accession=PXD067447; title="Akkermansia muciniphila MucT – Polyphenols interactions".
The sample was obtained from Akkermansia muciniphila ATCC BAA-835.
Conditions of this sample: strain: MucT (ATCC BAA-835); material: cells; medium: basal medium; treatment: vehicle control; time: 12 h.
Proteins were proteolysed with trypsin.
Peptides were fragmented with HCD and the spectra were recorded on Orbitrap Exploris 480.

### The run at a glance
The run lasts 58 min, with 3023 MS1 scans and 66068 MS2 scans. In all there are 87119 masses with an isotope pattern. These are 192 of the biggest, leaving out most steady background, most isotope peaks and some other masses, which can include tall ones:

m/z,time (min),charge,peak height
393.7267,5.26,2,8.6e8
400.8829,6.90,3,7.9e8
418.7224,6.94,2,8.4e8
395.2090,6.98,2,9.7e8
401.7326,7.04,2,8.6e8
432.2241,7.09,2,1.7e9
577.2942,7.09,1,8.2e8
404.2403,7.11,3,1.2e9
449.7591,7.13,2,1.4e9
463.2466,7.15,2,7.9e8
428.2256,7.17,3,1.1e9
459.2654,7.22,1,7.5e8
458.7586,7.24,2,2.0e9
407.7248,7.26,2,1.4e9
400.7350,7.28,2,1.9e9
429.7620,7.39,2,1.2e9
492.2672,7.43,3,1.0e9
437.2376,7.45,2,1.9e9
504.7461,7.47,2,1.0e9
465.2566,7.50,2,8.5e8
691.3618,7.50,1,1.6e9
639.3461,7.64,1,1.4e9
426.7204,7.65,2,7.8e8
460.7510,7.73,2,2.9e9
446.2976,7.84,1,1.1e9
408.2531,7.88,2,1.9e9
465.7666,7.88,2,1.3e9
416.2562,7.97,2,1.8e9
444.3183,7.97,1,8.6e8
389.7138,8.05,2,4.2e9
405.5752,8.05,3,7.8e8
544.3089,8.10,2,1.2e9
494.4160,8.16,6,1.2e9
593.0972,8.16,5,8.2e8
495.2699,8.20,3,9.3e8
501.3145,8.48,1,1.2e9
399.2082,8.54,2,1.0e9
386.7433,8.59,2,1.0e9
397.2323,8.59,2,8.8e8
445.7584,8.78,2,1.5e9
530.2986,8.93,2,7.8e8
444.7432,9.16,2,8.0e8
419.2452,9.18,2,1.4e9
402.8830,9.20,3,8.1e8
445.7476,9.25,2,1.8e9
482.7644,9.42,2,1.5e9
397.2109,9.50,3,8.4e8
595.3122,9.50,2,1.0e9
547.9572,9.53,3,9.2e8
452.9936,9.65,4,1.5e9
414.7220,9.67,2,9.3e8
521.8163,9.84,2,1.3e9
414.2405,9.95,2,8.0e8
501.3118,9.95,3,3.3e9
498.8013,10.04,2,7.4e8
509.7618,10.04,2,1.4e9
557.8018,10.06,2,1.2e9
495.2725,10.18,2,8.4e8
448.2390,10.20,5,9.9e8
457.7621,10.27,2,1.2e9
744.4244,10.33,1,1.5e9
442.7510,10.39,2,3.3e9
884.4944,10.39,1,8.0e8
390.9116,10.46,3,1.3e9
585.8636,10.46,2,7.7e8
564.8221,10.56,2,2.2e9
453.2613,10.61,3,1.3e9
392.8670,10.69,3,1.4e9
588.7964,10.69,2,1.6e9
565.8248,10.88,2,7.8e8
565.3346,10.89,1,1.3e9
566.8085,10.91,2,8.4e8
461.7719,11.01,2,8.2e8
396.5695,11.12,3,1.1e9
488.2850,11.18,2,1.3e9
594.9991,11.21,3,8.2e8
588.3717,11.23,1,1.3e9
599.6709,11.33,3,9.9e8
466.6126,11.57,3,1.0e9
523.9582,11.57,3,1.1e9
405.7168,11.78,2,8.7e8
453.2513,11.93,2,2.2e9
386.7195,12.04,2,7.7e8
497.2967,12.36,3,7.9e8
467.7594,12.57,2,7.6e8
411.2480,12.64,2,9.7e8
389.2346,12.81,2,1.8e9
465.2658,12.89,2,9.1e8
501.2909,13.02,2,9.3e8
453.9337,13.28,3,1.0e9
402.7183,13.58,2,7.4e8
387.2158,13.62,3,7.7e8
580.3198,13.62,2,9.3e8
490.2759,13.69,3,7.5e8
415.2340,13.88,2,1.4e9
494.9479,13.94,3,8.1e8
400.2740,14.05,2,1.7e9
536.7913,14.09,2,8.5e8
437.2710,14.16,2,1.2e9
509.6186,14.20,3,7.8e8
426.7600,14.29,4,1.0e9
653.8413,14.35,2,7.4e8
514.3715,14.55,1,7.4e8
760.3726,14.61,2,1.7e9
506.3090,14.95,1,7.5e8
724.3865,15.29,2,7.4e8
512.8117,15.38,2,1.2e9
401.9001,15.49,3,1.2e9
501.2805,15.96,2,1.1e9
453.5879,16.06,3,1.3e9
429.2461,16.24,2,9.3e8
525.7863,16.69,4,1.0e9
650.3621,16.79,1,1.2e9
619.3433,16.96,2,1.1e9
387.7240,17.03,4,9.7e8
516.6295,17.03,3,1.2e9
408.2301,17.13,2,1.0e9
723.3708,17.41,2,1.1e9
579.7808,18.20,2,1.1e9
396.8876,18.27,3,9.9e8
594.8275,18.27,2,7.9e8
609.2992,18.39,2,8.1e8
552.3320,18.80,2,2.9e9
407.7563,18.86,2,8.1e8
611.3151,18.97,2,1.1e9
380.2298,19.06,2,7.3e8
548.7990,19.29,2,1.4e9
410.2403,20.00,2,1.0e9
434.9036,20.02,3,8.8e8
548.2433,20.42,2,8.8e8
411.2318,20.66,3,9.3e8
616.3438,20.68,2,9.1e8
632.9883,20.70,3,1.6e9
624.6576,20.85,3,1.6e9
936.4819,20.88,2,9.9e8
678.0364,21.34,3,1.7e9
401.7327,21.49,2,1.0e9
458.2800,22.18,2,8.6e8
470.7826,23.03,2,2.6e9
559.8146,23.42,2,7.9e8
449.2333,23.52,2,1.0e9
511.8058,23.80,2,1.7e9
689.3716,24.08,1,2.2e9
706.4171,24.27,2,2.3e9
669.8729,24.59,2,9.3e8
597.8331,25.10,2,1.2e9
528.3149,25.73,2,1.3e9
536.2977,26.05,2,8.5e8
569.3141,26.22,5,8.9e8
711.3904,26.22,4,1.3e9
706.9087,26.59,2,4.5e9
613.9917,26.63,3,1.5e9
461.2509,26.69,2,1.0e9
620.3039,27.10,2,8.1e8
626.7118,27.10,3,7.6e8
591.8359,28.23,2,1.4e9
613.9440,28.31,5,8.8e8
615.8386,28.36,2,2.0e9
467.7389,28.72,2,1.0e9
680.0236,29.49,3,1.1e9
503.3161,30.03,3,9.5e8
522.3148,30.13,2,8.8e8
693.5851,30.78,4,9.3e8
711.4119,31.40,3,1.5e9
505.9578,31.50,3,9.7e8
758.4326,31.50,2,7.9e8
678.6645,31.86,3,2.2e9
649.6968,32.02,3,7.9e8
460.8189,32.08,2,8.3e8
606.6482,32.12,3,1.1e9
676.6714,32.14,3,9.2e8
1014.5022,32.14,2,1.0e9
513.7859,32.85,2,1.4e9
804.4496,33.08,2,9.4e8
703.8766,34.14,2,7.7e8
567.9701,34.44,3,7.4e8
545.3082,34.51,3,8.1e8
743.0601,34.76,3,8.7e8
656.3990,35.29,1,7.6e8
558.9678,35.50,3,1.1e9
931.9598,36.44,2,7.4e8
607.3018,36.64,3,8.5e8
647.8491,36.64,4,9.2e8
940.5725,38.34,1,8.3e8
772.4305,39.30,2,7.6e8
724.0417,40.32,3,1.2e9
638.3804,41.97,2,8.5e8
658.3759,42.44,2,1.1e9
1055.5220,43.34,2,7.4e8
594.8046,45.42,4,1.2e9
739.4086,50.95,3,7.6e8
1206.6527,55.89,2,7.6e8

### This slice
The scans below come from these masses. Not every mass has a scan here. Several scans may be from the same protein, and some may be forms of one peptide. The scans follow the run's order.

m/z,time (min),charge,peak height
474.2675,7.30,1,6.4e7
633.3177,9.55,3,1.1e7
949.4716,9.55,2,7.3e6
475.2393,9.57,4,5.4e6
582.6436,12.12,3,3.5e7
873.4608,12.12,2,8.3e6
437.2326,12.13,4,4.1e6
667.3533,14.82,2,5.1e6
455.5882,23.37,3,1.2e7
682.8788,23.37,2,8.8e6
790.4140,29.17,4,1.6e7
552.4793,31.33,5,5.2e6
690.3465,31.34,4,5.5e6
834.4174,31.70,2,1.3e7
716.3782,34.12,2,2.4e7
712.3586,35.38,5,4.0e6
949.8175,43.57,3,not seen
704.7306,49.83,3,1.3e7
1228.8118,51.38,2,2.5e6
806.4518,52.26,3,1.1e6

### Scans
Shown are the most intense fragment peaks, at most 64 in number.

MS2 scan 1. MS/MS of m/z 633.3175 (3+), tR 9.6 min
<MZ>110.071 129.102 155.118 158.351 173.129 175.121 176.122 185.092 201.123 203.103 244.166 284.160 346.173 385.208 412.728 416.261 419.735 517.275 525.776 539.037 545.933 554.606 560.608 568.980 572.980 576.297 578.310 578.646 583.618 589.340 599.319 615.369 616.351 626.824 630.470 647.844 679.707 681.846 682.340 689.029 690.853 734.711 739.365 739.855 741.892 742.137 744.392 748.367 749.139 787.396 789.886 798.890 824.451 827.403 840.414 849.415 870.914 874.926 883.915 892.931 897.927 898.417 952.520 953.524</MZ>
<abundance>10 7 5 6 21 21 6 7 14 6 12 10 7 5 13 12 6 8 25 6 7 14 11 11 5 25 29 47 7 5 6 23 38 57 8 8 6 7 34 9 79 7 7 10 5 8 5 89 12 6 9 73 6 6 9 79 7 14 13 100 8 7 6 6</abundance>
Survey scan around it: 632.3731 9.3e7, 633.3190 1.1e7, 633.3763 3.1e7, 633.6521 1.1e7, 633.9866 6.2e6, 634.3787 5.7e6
Ranked matches: {"LSTTDQTTPEHRDQIR": "99%"}
From: ATP:guanido phosphotransferase (Amuc_0058, B2ULB5)
Peaks accounted for: 892.93 -> y15 2+, 748.37 -> y12 2+, 690.85 -> y11 2+, 849.42 -> y14 2+, 798.89 -> y13 2+, 626.82 -> y10 2+, 682.34 -> y11-NH3 2+, 576.30 -> y9 2+, 525.78 -> y8 2+, 175.12 -> y1, 173.13 -> a2, 201.12 -> b2, 412.73 -> y6 2+, 416.26 -> y3, 110.07 -> imm(H), 284.16 -> b3-H2O, 739.86 -> y12-NH3 2+, 840.41 -> y14-H2O 2+, 789.89 -> y13-H2O 2+, 681.85 -> y11-H2O 2+, 185.09 -> int TT-H2O, 739.37 -> y12-H2O 2+, 203.10 -> int TT, 176.12 -> y1 iso1, 824.45 -> y6, 385.21 -> b4-H2O

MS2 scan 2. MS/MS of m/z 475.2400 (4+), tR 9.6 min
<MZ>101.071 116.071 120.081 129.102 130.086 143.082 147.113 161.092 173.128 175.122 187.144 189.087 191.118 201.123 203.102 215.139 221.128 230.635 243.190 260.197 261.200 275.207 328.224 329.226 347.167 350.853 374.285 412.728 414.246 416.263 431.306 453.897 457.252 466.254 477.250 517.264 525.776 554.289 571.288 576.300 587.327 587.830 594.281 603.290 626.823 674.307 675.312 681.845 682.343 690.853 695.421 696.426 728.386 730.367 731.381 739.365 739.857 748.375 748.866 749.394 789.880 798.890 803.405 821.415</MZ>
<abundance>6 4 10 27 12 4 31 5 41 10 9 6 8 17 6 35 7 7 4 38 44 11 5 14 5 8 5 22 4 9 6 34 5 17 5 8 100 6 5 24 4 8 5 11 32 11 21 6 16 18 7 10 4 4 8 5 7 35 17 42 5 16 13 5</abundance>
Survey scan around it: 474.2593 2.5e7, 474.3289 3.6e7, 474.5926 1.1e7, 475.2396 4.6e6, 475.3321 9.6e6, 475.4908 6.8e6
The same neutral mass as scan 1, in a different charge state and at about the same time. The peaks in common include scan 1's y1, y3, y6 2+, y8 2+, y9 2+, y10 2+, y11 2+ and y13 2+.
Ranked matches: {"LSTTDQTTPEHRDQIR": "99%"}
From: ATP:guanido phosphotransferase (Amuc_0058, B2ULB5)
Peaks accounted for: 525.78 -> y8 2+, 173.13 -> a2, 626.82 -> y10 2+, 576.30 -> y9 2+, 412.73 -> y6 2+, 690.85 -> y11 2+, 201.12 -> b2, 682.34 -> y11-NH3 2+, 798.89 -> y13 2+, 175.12 -> y1, 416.26 -> y3, 517.26 -> y8-NH3 2+, 350.85 -> y8 3+, 739.86 -> y12-NH3 2+, 101.07 -> imm(Q), 189.09 -> int ST, 203.10 -> int TT, 681.85 -> y11-H2O 2+, 477.25 -> y7 2+, 739.37 -> y12-H2O 2+, 789.88 -> y13-H2O 2+, 161.09 -> int ST-CO

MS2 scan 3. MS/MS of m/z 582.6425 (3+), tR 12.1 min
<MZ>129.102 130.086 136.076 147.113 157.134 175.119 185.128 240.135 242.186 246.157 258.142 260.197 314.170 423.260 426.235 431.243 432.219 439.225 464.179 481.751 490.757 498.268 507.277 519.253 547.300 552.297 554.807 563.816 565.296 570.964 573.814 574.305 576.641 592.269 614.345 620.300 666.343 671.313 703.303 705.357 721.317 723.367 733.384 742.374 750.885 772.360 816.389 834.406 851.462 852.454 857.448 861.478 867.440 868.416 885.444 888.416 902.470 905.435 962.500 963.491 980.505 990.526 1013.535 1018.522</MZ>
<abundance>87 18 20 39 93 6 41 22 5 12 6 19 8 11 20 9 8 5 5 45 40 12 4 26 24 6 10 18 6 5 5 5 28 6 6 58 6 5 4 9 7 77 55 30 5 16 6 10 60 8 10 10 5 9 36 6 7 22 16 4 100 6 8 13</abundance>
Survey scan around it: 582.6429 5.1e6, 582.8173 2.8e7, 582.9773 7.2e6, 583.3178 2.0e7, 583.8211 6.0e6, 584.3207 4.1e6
Ranked matches: {"QQREETLKLTSGEAR": "99%"}
From: ATP:guanido phosphotransferase (Amuc_0058, B2ULB5)
Peaks accounted for: 620.30 -> y6, 733.38 -> y7, 885.44 -> b7, 742.37 -> b13-NH3 2+, 576.64 -> precursor-H2O 3+, 519.25 -> y5, 563.82 -> b9 2+, 772.36 -> b6, 246.16 -> y2, 498.27 -> b8-H2O 2+, 554.81 -> b9-H2O 2+, 857.45 -> a7, 861.48 -> y8, 868.42 -> b7-NH3, 431.24 -> y8 2+, 1013.54 -> b8, 432.22 -> y4, 614.35 -> b10 2+, 175.12 -> y1, 671.31 -> b5, 750.89 -> b13 2+, 867.44 -> b7-H2O, 507.28 -> b8 2+
Probably co-isolated: AIEKGNEYLK, 2+, precursor 582.82. Ions: 147.11 -> y1, 185.13 -> b2, 260.20 -> y2, 314.17 -> b3, 423.26 -> y3, 666.34 -> y5, 723.37 -> y6, 851.46 -> y7, 905.44 -> b8, 980.51 -> y8, 1018.52 -> b9

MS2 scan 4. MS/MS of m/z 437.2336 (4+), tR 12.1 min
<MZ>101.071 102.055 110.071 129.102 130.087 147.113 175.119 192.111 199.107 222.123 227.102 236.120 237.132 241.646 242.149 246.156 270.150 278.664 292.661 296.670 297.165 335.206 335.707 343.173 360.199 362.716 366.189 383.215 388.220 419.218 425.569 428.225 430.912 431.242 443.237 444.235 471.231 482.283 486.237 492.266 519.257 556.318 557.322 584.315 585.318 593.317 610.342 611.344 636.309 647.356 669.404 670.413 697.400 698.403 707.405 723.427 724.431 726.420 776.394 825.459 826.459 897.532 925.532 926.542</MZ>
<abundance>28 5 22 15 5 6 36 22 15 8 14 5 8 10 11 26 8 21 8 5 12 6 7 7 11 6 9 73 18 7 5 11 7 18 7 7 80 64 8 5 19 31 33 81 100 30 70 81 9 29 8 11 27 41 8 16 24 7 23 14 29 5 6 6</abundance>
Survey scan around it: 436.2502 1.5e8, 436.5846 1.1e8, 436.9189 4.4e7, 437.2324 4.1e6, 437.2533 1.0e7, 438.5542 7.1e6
Same neutral mass as scan 3, at another charge and at about the same time. Shared peaks include that scan's y1, y2, y5 and y8 2+.
Ranked matches: {"QQREETLKLTSGEAR": "90%"}
From: ATP:guanido phosphotransferase (Amuc_0058, B2ULB5)
Peaks accounted for: 175.12 -> y1, 101.07 -> a1, 246.16 -> y2, 519.26 -> y5, 431.24 -> y8 2+, 102.06 -> imm(E)
Probably co-isolated: GREQILQVHAR, 3+, precursor 436.25. Ions: 343.17 -> b3, 383.22 -> y3, 471.23 -> b4, 482.28 -> y4, 584.32 -> b5, 610.34 -> y5, 697.40 -> b6, 723.43 -> y6, 825.46 -> b7

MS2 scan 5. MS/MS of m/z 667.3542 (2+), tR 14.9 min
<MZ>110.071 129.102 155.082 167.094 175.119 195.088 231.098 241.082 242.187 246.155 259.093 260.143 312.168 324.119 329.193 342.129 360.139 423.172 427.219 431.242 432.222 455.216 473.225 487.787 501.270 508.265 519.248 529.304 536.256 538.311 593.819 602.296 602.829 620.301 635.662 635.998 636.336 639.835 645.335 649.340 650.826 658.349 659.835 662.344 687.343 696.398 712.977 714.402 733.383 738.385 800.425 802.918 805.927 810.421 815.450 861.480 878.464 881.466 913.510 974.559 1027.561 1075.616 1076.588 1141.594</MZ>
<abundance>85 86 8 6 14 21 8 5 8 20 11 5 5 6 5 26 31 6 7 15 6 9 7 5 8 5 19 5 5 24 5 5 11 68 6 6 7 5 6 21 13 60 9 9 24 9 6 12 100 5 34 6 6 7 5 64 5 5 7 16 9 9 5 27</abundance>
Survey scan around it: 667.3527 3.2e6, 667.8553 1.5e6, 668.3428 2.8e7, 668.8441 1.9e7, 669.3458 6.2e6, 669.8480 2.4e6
Compared with scan 4, the neutral mass is about 412.21 Da lighter. Recurring here: that scan's y1, y2, y5 and y8 2+.
Ranked matches: {"EETLKLTSGEAR": "99%"}
From: ATP:guanido phosphotransferase (Amuc_0058, B2ULB5)
Peaks accounted for: 733.38 -> y7, 620.30 -> y6, 861.48 -> y8, 658.35 -> precursor-H2O 2+, 360.14 -> b3, 342.13 -> b3-H2O, 538.31 -> y10 2+, 246.16 -> y2, 519.25 -> y5, 974.56 -> y9, 431.24 -> y8 2+, 175.12 -> y1, 714.40 -> b6, 259.09 -> b2, 602.83 -> y11 2+, 455.22 -> b4-H2O, 1075.62 -> y10, 696.40 -> b6-H2O, 231.10 -> a2, 242.19 -> int LK, 473.23 -> b4, 432.22 -> y4, 241.08 -> b2-H2O, 529.30 -> y10-H2O 2+, 593.82 -> y11-H2O 2+, 536.26 -> b10-NH3 2+, 815.45 -> b7, 487.79 -> y9 2+, 602.30 -> y6-H2O
Probably co-isolated: GHNNILGETAPGR, 2+, precursor 668.34. Ions: 195.09 -> b2, 329.19 -> y3, 423.17 -> b4, 649.34 -> b6, 687.34 -> y7, 800.43 -> y8, 913.51 -> y9, 1141.59 -> y11

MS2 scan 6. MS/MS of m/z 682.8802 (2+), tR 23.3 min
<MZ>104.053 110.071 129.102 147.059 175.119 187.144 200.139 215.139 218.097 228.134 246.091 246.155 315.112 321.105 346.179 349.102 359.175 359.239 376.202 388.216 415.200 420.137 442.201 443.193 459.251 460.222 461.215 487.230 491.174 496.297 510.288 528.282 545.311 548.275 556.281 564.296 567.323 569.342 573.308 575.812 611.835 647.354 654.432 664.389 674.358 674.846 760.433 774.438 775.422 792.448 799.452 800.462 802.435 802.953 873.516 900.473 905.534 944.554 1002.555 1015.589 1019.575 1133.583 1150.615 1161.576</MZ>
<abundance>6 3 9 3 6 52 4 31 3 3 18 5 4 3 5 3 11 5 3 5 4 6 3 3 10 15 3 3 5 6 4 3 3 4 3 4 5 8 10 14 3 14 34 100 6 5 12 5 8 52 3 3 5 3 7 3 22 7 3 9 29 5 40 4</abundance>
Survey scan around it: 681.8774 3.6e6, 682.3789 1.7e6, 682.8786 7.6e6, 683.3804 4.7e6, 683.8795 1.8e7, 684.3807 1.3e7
Ranked matches: {"TIMNIQPAHLAR": "99%"}
From: ATP:guanido phosphotransferase (Amuc_0058, B2ULB5)
Peaks accounted for: 664.39 -> y6, 187.14 -> a2, 792.45 -> y7, 1150.62 -> y10, 215.14 -> b2, 1019.58 -> y9, 905.53 -> y8, 246.09 -> int MN, 460.22 -> b4, 575.81 -> y10 2+, 359.18 -> int IMN, 573.31 -> b5, 775.42 -> y7-NH3, 104.05 -> imm(M), 674.36 -> precursor-NH3 2+, 175.12 -> y1, 496.30 -> y4, 346.18 -> b3, 1133.58 -> y10-NH3, 388.22 -> y7-NH3 2+, 359.24 -> y3, 246.16 -> y2, 200.14 -> int NI-CO, 510.29 -> y9 2+, 110.07 -> imm(H), 487.23 -> int MNIQ, 545.31 -> a5, 556.28 -> b5-NH3, 228.13 -> int NI, 1002.56 -> y9-NH3, 218.10 -> int MN-CO, 443.19 -> b4-NH3

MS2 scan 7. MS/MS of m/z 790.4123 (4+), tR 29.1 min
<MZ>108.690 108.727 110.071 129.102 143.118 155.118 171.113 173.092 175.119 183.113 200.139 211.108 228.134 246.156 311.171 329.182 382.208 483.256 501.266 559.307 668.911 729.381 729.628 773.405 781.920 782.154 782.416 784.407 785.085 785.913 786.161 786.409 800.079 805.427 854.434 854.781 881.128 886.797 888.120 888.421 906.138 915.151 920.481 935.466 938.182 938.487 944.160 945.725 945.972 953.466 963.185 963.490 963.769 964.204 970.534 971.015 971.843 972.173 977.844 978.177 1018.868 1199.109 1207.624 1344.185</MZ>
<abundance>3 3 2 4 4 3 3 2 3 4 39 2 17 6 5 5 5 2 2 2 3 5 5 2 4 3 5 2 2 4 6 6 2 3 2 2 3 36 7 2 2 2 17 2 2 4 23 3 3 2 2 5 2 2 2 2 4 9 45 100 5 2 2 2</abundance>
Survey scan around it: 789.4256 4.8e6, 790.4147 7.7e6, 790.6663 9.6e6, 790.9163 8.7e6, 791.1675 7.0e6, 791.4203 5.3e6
Ranked matches: {"NLTATPFPGWATRQQREETLKLTSGEAR": "90%"}
From: ATP:guanido phosphotransferase (Amuc_0058, B2ULB5)
Peaks accounted for: 978.18 -> y26 3+ iso1, 977.84 -> y26 3+, 200.14 -> a2, 886.80 -> y23 3+, 944.16 -> y25 3+, 228.13 -> b2, 920.48 -> y24 3+, 972.17 -> b26 3+ iso1, 786.41 -> precursor-NH3 4+ iso1, 246.16 -> y2, 786.16 -> precursor-NH3 4+, 311.17 -> b3-H2O, 329.18 -> b3, 382.21 -> b4-H2O, 971.84 -> b26 3+, 785.91 -> precursor-H2O 4+, 805.43 -> y21 3+, 175.12 -> y1, 501.27 -> b5, 173.09 -> int TA, 1207.62 -> y21 2+, 483.26 -> b5-H2O, 211.11 -> b2-NH3, 1199.11 -> y21-NH3 2+

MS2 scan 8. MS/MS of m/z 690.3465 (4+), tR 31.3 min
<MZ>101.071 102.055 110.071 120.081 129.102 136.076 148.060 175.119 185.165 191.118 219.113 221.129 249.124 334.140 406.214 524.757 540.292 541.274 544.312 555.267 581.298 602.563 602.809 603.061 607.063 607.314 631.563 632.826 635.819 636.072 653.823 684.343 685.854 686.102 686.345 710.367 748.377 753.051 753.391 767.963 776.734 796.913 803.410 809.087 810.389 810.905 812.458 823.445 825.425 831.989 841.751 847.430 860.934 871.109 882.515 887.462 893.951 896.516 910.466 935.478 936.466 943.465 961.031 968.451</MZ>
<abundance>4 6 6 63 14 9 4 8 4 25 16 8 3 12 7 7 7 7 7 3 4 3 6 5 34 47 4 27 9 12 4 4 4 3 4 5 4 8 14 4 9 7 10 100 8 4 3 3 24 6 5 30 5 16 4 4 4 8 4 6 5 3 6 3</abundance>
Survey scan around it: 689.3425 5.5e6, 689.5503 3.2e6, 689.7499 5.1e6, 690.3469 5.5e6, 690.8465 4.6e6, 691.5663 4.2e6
Ranked matches: {"FADPAQRWHGSQLPAGLDRDAFFR": "99%"}
From: Abhydrolase family protein (Amuc_1391, B2UKU2)
Peaks accounted for: 809.09 -> y21 3+, 120.08 -> imm(F), 607.31 -> y21 4+ iso1, 607.06 -> y21 4+, 847.43 -> y22 3+, 632.83 -> y11 2+, 191.12 -> a2, 825.43 -> y15 2+, 871.11 -> y23 3+, 219.11 -> b2, 753.39 -> y13 2+, 636.07 -> y22 4+ iso1, 334.14 -> b3, 776.73 -> y20 3+, 635.82 -> y22 4+, 175.12 -> y1, 753.05 -> y19 3+, 406.21 -> y6 2+, 540.29 -> y4, 796.91 -> y14 2+, 110.07 -> imm(H), 710.37 -> y18 3+, 893.95 -> y16 2+, 101.07 -> imm(Q), 555.27 -> b9 2+

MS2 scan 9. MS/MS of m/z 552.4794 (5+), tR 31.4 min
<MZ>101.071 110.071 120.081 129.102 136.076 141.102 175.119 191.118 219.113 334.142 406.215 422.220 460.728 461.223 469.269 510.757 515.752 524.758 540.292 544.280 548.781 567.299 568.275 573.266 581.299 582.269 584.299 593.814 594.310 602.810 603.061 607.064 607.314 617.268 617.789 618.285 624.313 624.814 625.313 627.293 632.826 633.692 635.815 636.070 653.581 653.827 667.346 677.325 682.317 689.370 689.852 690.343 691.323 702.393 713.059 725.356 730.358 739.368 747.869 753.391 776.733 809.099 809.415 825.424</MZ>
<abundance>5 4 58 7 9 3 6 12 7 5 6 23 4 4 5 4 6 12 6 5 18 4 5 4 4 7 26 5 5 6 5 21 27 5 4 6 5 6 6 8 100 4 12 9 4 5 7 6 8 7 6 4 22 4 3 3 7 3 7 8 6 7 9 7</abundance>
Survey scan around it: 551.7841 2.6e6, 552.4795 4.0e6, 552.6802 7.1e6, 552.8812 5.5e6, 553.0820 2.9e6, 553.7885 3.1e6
The same neutral mass as scan 8, in a different charge state and at about the same time. Recurring here: scan 8's b3, y1, y4, y6 2+, y11 2+, y13 2+, y15 2+ and y20 3+.
Ranked matches: {"FADPAQRWHGSQLPAGLDRDAFFR": "99%"}
From: Abhydrolase family protein (Amuc_1391, B2UKU2)
Peaks accounted for: 632.83 -> y11 2+, 120.08 -> imm(F), 584.30 -> y10 2+, 422.22 -> y11 3+, 691.32 -> b12 2+, 548.78 -> y9 2+, 191.12 -> a2, 753.39 -> y13 2+, 682.32 -> b12-H2O 2+, 627.29 -> b11 2+, 689.37 -> y12 2+, 219.11 -> b2, 747.87 -> b13 2+, 825.42 -> y15 2+, 625.31 -> y11-NH3 2+ iso2, 540.29 -> y4, 175.12 -> y1, 406.22 -> y6 2+, 624.81 -> y11-NH3 2+ iso1, 776.73 -> y20 3+, 618.29 -> b11-H2O 2+, 624.31 -> y11-NH3 2+, 101.07 -> imm(Q), 334.14 -> b3, 461.22 -> b12 3+, 110.07 -> imm(H), 690.34 -> precursor 4+

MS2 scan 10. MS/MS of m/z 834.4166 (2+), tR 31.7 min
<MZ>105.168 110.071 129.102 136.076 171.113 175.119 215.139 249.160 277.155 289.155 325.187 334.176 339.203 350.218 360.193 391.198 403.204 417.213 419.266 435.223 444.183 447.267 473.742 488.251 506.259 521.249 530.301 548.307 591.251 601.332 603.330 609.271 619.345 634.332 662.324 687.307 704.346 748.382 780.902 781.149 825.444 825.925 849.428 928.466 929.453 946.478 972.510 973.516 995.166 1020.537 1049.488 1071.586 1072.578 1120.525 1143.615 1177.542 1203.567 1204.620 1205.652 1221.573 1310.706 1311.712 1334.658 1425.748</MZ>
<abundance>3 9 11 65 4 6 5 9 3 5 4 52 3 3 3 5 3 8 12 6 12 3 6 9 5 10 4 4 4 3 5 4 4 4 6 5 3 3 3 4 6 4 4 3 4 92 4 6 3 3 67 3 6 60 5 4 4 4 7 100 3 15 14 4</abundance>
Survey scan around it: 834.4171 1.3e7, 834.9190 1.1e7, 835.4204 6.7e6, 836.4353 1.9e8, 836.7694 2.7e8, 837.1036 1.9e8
Ranked matches: {"LGYITACPTNLGTGMR": "75%", "LGYLTACPTNLGTGMR": "20%"}
From: ATP:guanido phosphotransferase (Amuc_0058, B2ULB5)
Peaks accounted for (first sequence): 1221.57 -> y12, 946.48 -> y9, 1049.49 -> y10, 136.08 -> imm(Y), 1120.53 -> y11, 334.18 -> b3, 1334.66 -> y13, 521.25 -> y5, 249.16 -> int YI-CO, 435.22 -> int GYIT, 175.12 -> y1, 473.74 -> y9 2+, 215.14 -> int IT, 849.43 -> y8, 1203.57 -> y12-H2O, 171.11 -> b2, 634.33 -> y6, 619.35 -> b6, 530.30 -> b5-H2O, 929.45 -> y9-NH3, 548.31 -> b5, 748.38 -> y7, 601.33 -> b6-H2O, 277.16 -> int YI, 928.47 -> y9-H2O, 704.35 -> b7-H2O
Probably co-isolated: KINPAAVEVLLDNNR, 2+, precursor 833.47. Ions: 403.20 -> y3, 972.51 -> y8, 1071.59 -> y9, 1310.71 -> y12

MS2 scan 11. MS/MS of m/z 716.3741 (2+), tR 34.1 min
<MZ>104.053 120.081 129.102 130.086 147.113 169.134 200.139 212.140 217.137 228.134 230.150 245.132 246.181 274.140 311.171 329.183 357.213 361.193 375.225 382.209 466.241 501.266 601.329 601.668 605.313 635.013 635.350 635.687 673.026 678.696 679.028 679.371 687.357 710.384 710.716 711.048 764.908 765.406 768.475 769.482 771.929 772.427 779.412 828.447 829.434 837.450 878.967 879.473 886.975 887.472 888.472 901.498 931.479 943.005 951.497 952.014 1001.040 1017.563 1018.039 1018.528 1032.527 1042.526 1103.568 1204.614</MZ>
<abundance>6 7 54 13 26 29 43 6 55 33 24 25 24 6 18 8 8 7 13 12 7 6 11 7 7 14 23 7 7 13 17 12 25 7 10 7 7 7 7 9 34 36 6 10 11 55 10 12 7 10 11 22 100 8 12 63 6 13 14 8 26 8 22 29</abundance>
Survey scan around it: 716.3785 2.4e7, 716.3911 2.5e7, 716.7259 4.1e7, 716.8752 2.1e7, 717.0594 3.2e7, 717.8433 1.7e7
Compared with scan 7, the neutral mass is about 1726.89 Da lighter. Shared peaks include scan 7's b2, b3 and b5.
Ranked matches: {"NLTATPFPGWATR": "90%"}
From: ATP:guanido phosphotransferase (Amuc_0058, B2ULB5)
Peaks accounted for: 931.48 -> y8, 200.14 -> a2, 228.13 -> b2, 1204.61 -> y11, 1032.53 -> y9, 687.36 -> y6, 1103.57 -> y10, 311.17 -> b3-H2O, 382.21 -> b4-H2O, 329.18 -> b3, 120.08 -> imm(F), 466.24 -> y8 2+, 501.27 -> b5, 274.14 -> int TAT

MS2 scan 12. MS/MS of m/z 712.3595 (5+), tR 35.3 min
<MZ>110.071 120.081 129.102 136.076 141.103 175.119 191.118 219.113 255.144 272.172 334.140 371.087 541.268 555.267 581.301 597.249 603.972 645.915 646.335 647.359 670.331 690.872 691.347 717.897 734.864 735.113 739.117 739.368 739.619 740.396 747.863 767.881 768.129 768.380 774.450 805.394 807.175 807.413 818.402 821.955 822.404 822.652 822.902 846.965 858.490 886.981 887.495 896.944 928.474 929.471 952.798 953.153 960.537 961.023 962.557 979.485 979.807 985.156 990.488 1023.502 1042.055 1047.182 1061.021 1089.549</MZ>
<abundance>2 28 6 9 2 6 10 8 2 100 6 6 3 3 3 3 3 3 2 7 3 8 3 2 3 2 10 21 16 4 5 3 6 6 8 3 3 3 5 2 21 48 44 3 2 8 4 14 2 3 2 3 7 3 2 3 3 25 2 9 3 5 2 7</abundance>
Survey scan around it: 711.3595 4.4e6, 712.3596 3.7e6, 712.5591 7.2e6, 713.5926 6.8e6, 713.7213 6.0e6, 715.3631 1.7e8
Compared with scan 9, the neutral mass is about 799.40 Da heavier. The peaks in common include scan 9's b2, b3, b13 2+ and y1.
Ranked matches: {"FADPAQRWHGSQLPAGLDRDAFFRFANVDPR": "60%", "another sequence or form": "40%"}
From: Abhydrolase family protein (Amuc_1391, B2UKU2), if the peptide is right
Peaks accounted for: 272.17 -> y2, 822.90 -> b15-H2O 2+, 120.08 -> imm(F), 191.12 -> a2, 219.11 -> b2, 334.14 -> b3, 175.12 -> y1, 768.38 -> b7-H2O, 747.86 -> b13 2+, 555.27 -> b9 2+, 110.07 -> imm(H), 255.14 -> y2-NH3

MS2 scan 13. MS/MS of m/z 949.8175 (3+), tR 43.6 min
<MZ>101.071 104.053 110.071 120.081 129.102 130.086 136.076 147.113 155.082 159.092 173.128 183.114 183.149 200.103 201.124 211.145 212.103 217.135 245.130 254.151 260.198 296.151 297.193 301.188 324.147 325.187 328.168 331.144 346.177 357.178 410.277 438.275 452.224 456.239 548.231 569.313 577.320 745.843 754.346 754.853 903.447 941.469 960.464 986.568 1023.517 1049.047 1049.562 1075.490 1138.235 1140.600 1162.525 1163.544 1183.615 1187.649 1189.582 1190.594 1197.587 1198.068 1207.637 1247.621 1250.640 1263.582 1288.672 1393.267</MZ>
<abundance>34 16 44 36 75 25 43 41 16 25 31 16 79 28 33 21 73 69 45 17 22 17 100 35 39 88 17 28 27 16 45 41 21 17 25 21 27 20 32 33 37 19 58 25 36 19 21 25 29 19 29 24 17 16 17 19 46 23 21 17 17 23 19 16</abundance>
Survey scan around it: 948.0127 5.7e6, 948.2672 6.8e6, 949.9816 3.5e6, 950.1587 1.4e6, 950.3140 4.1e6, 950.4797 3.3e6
Ranked matches: unassigned

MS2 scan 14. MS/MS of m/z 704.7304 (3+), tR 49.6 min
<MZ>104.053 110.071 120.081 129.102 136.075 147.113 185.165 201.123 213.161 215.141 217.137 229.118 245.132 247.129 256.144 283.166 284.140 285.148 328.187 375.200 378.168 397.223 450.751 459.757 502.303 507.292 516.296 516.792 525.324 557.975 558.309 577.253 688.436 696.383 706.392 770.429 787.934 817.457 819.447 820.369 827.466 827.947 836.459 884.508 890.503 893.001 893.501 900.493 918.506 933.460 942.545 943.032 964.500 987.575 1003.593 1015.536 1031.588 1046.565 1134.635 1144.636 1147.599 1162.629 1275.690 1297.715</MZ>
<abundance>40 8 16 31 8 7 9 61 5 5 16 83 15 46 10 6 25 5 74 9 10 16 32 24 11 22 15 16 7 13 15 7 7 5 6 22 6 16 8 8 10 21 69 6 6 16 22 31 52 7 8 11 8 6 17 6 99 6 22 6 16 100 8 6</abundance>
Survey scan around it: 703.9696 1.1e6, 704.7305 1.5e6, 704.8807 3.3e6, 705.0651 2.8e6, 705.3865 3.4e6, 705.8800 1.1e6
Ranked matches: {"DLVIPWLKTLLDKSDNKN": "99%"}
From: Abhydrolase family protein (Amuc_1391, B2UKU2)
Peaks accounted for: 229.12 -> b2, 328.19 -> b3, 836.46 -> y14 2+, 201.12 -> a2, 893.50 -> y15 2+ iso1, 827.95 -> y14-NH3 2+, 893.00 -> y15 2+, 1147.60 -> y10, 397.22 -> int IPW, 375.20 -> y3, 942.55 -> y16 2+, 1275.69 -> y11, 577.25 -> y5, 933.46 -> y8, 787.93 -> y13 2+, 706.39 -> b6-H2O

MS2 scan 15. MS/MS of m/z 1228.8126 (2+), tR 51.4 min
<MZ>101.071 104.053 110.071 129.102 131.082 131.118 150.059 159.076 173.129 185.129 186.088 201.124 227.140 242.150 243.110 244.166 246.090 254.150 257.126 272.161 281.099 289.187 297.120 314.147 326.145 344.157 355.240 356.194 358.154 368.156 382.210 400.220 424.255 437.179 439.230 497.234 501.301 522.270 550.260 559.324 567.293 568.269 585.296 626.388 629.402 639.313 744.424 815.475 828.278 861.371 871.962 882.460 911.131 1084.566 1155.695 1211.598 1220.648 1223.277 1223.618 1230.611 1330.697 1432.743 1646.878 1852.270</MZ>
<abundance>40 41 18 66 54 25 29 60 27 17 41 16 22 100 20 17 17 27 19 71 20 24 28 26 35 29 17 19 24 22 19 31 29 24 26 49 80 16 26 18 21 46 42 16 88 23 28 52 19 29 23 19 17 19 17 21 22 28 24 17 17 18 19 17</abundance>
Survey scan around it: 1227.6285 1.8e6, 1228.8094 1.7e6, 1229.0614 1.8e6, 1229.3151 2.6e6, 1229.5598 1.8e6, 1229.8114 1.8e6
Ranked matches: unidentified

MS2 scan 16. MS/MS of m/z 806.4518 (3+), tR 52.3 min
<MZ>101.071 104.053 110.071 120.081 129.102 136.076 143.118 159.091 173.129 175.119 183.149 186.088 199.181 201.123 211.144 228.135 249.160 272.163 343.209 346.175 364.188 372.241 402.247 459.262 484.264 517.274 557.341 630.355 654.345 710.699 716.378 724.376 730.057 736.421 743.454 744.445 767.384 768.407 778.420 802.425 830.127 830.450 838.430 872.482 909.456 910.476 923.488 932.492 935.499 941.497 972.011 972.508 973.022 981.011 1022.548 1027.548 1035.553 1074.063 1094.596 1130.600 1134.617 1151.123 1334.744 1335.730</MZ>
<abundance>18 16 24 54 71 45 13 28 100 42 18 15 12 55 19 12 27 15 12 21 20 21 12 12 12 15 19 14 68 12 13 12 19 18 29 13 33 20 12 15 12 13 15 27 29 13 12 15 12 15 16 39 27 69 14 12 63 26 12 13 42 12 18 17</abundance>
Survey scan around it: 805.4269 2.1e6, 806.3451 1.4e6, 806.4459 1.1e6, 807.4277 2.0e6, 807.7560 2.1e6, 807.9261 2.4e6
Ranked matches: unidentified

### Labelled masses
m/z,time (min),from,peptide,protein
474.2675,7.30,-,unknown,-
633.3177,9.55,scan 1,LSTTDQTTPEHRDQIR,ATP:guanido phosphotransferase (B2ULB5)
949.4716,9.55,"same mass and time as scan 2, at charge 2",LSTTDQTTPEHRDQIR,ATP:guanido phosphotransferase (B2ULB5)
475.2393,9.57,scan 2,LSTTDQTTPEHRDQIR,ATP:guanido phosphotransferase (B2ULB5)
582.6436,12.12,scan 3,QQREETLKLTSGEAR,ATP:guanido phosphotransferase (B2ULB5)
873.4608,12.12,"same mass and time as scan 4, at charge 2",QQREETLKLTSGEAR,ATP:guanido phosphotransferase (B2ULB5)
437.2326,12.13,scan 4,QQREETLKLTSGEAR,ATP:guanido phosphotransferase (B2ULB5)
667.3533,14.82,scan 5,EETLKLTSGEAR,ATP:guanido phosphotransferase (B2ULB5)
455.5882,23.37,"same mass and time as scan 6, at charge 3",TIMNIQPAHLAR,ATP:guanido phosphotransferase (B2ULB5)
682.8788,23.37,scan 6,TIMNIQPAHLAR,ATP:guanido phosphotransferase (B2ULB5)
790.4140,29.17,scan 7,NLTATPFPGWATRQQREETLKLTSGEAR,ATP:guanido phosphotransferase (B2ULB5)
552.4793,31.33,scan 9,FADPAQRWHGSQLPAGLDRDAFFR,Abhydrolase family protein (B2UKU2)
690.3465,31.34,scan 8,FADPAQRWHGSQLPAGLDRDAFFR,Abhydrolase family protein (B2UKU2)
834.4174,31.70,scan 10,LGYITACPTNLGTGMR (I or L uncertain),ATP:guanido phosphotransferase (B2ULB5)
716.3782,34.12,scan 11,NLTATPFPGWATR,ATP:guanido phosphotransferase (B2ULB5)
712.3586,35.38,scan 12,FADPAQRWHGSQLPAGLDRDAFFRFANVDPR (uncertain),"Abhydrolase family protein (B2UKU2), if the peptide is right"
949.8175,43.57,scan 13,unknown,-
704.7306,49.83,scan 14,DLVIPWLKTLLDKSDNKN,Abhydrolase family protein (B2UKU2)
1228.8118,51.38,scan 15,unknown,-
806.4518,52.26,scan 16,unknown,-

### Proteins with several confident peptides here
- Scans 1, 2, 3, 4, 5, 6, 7, 10 and 11: 7 peptides of ATP:guanido phosphotransferase (Amuc_0058, B2ULB5). These scans cover residues 34-61, 159-174 and 313-340 of its 351 residues.
- Scans 8, 9 and 14: 2 peptides of Abhydrolase family protein (Amuc_1391, B2UKU2). These scans cover residues 373-396 and 410-427 of its 427 residues. Scan 12 may belong here too.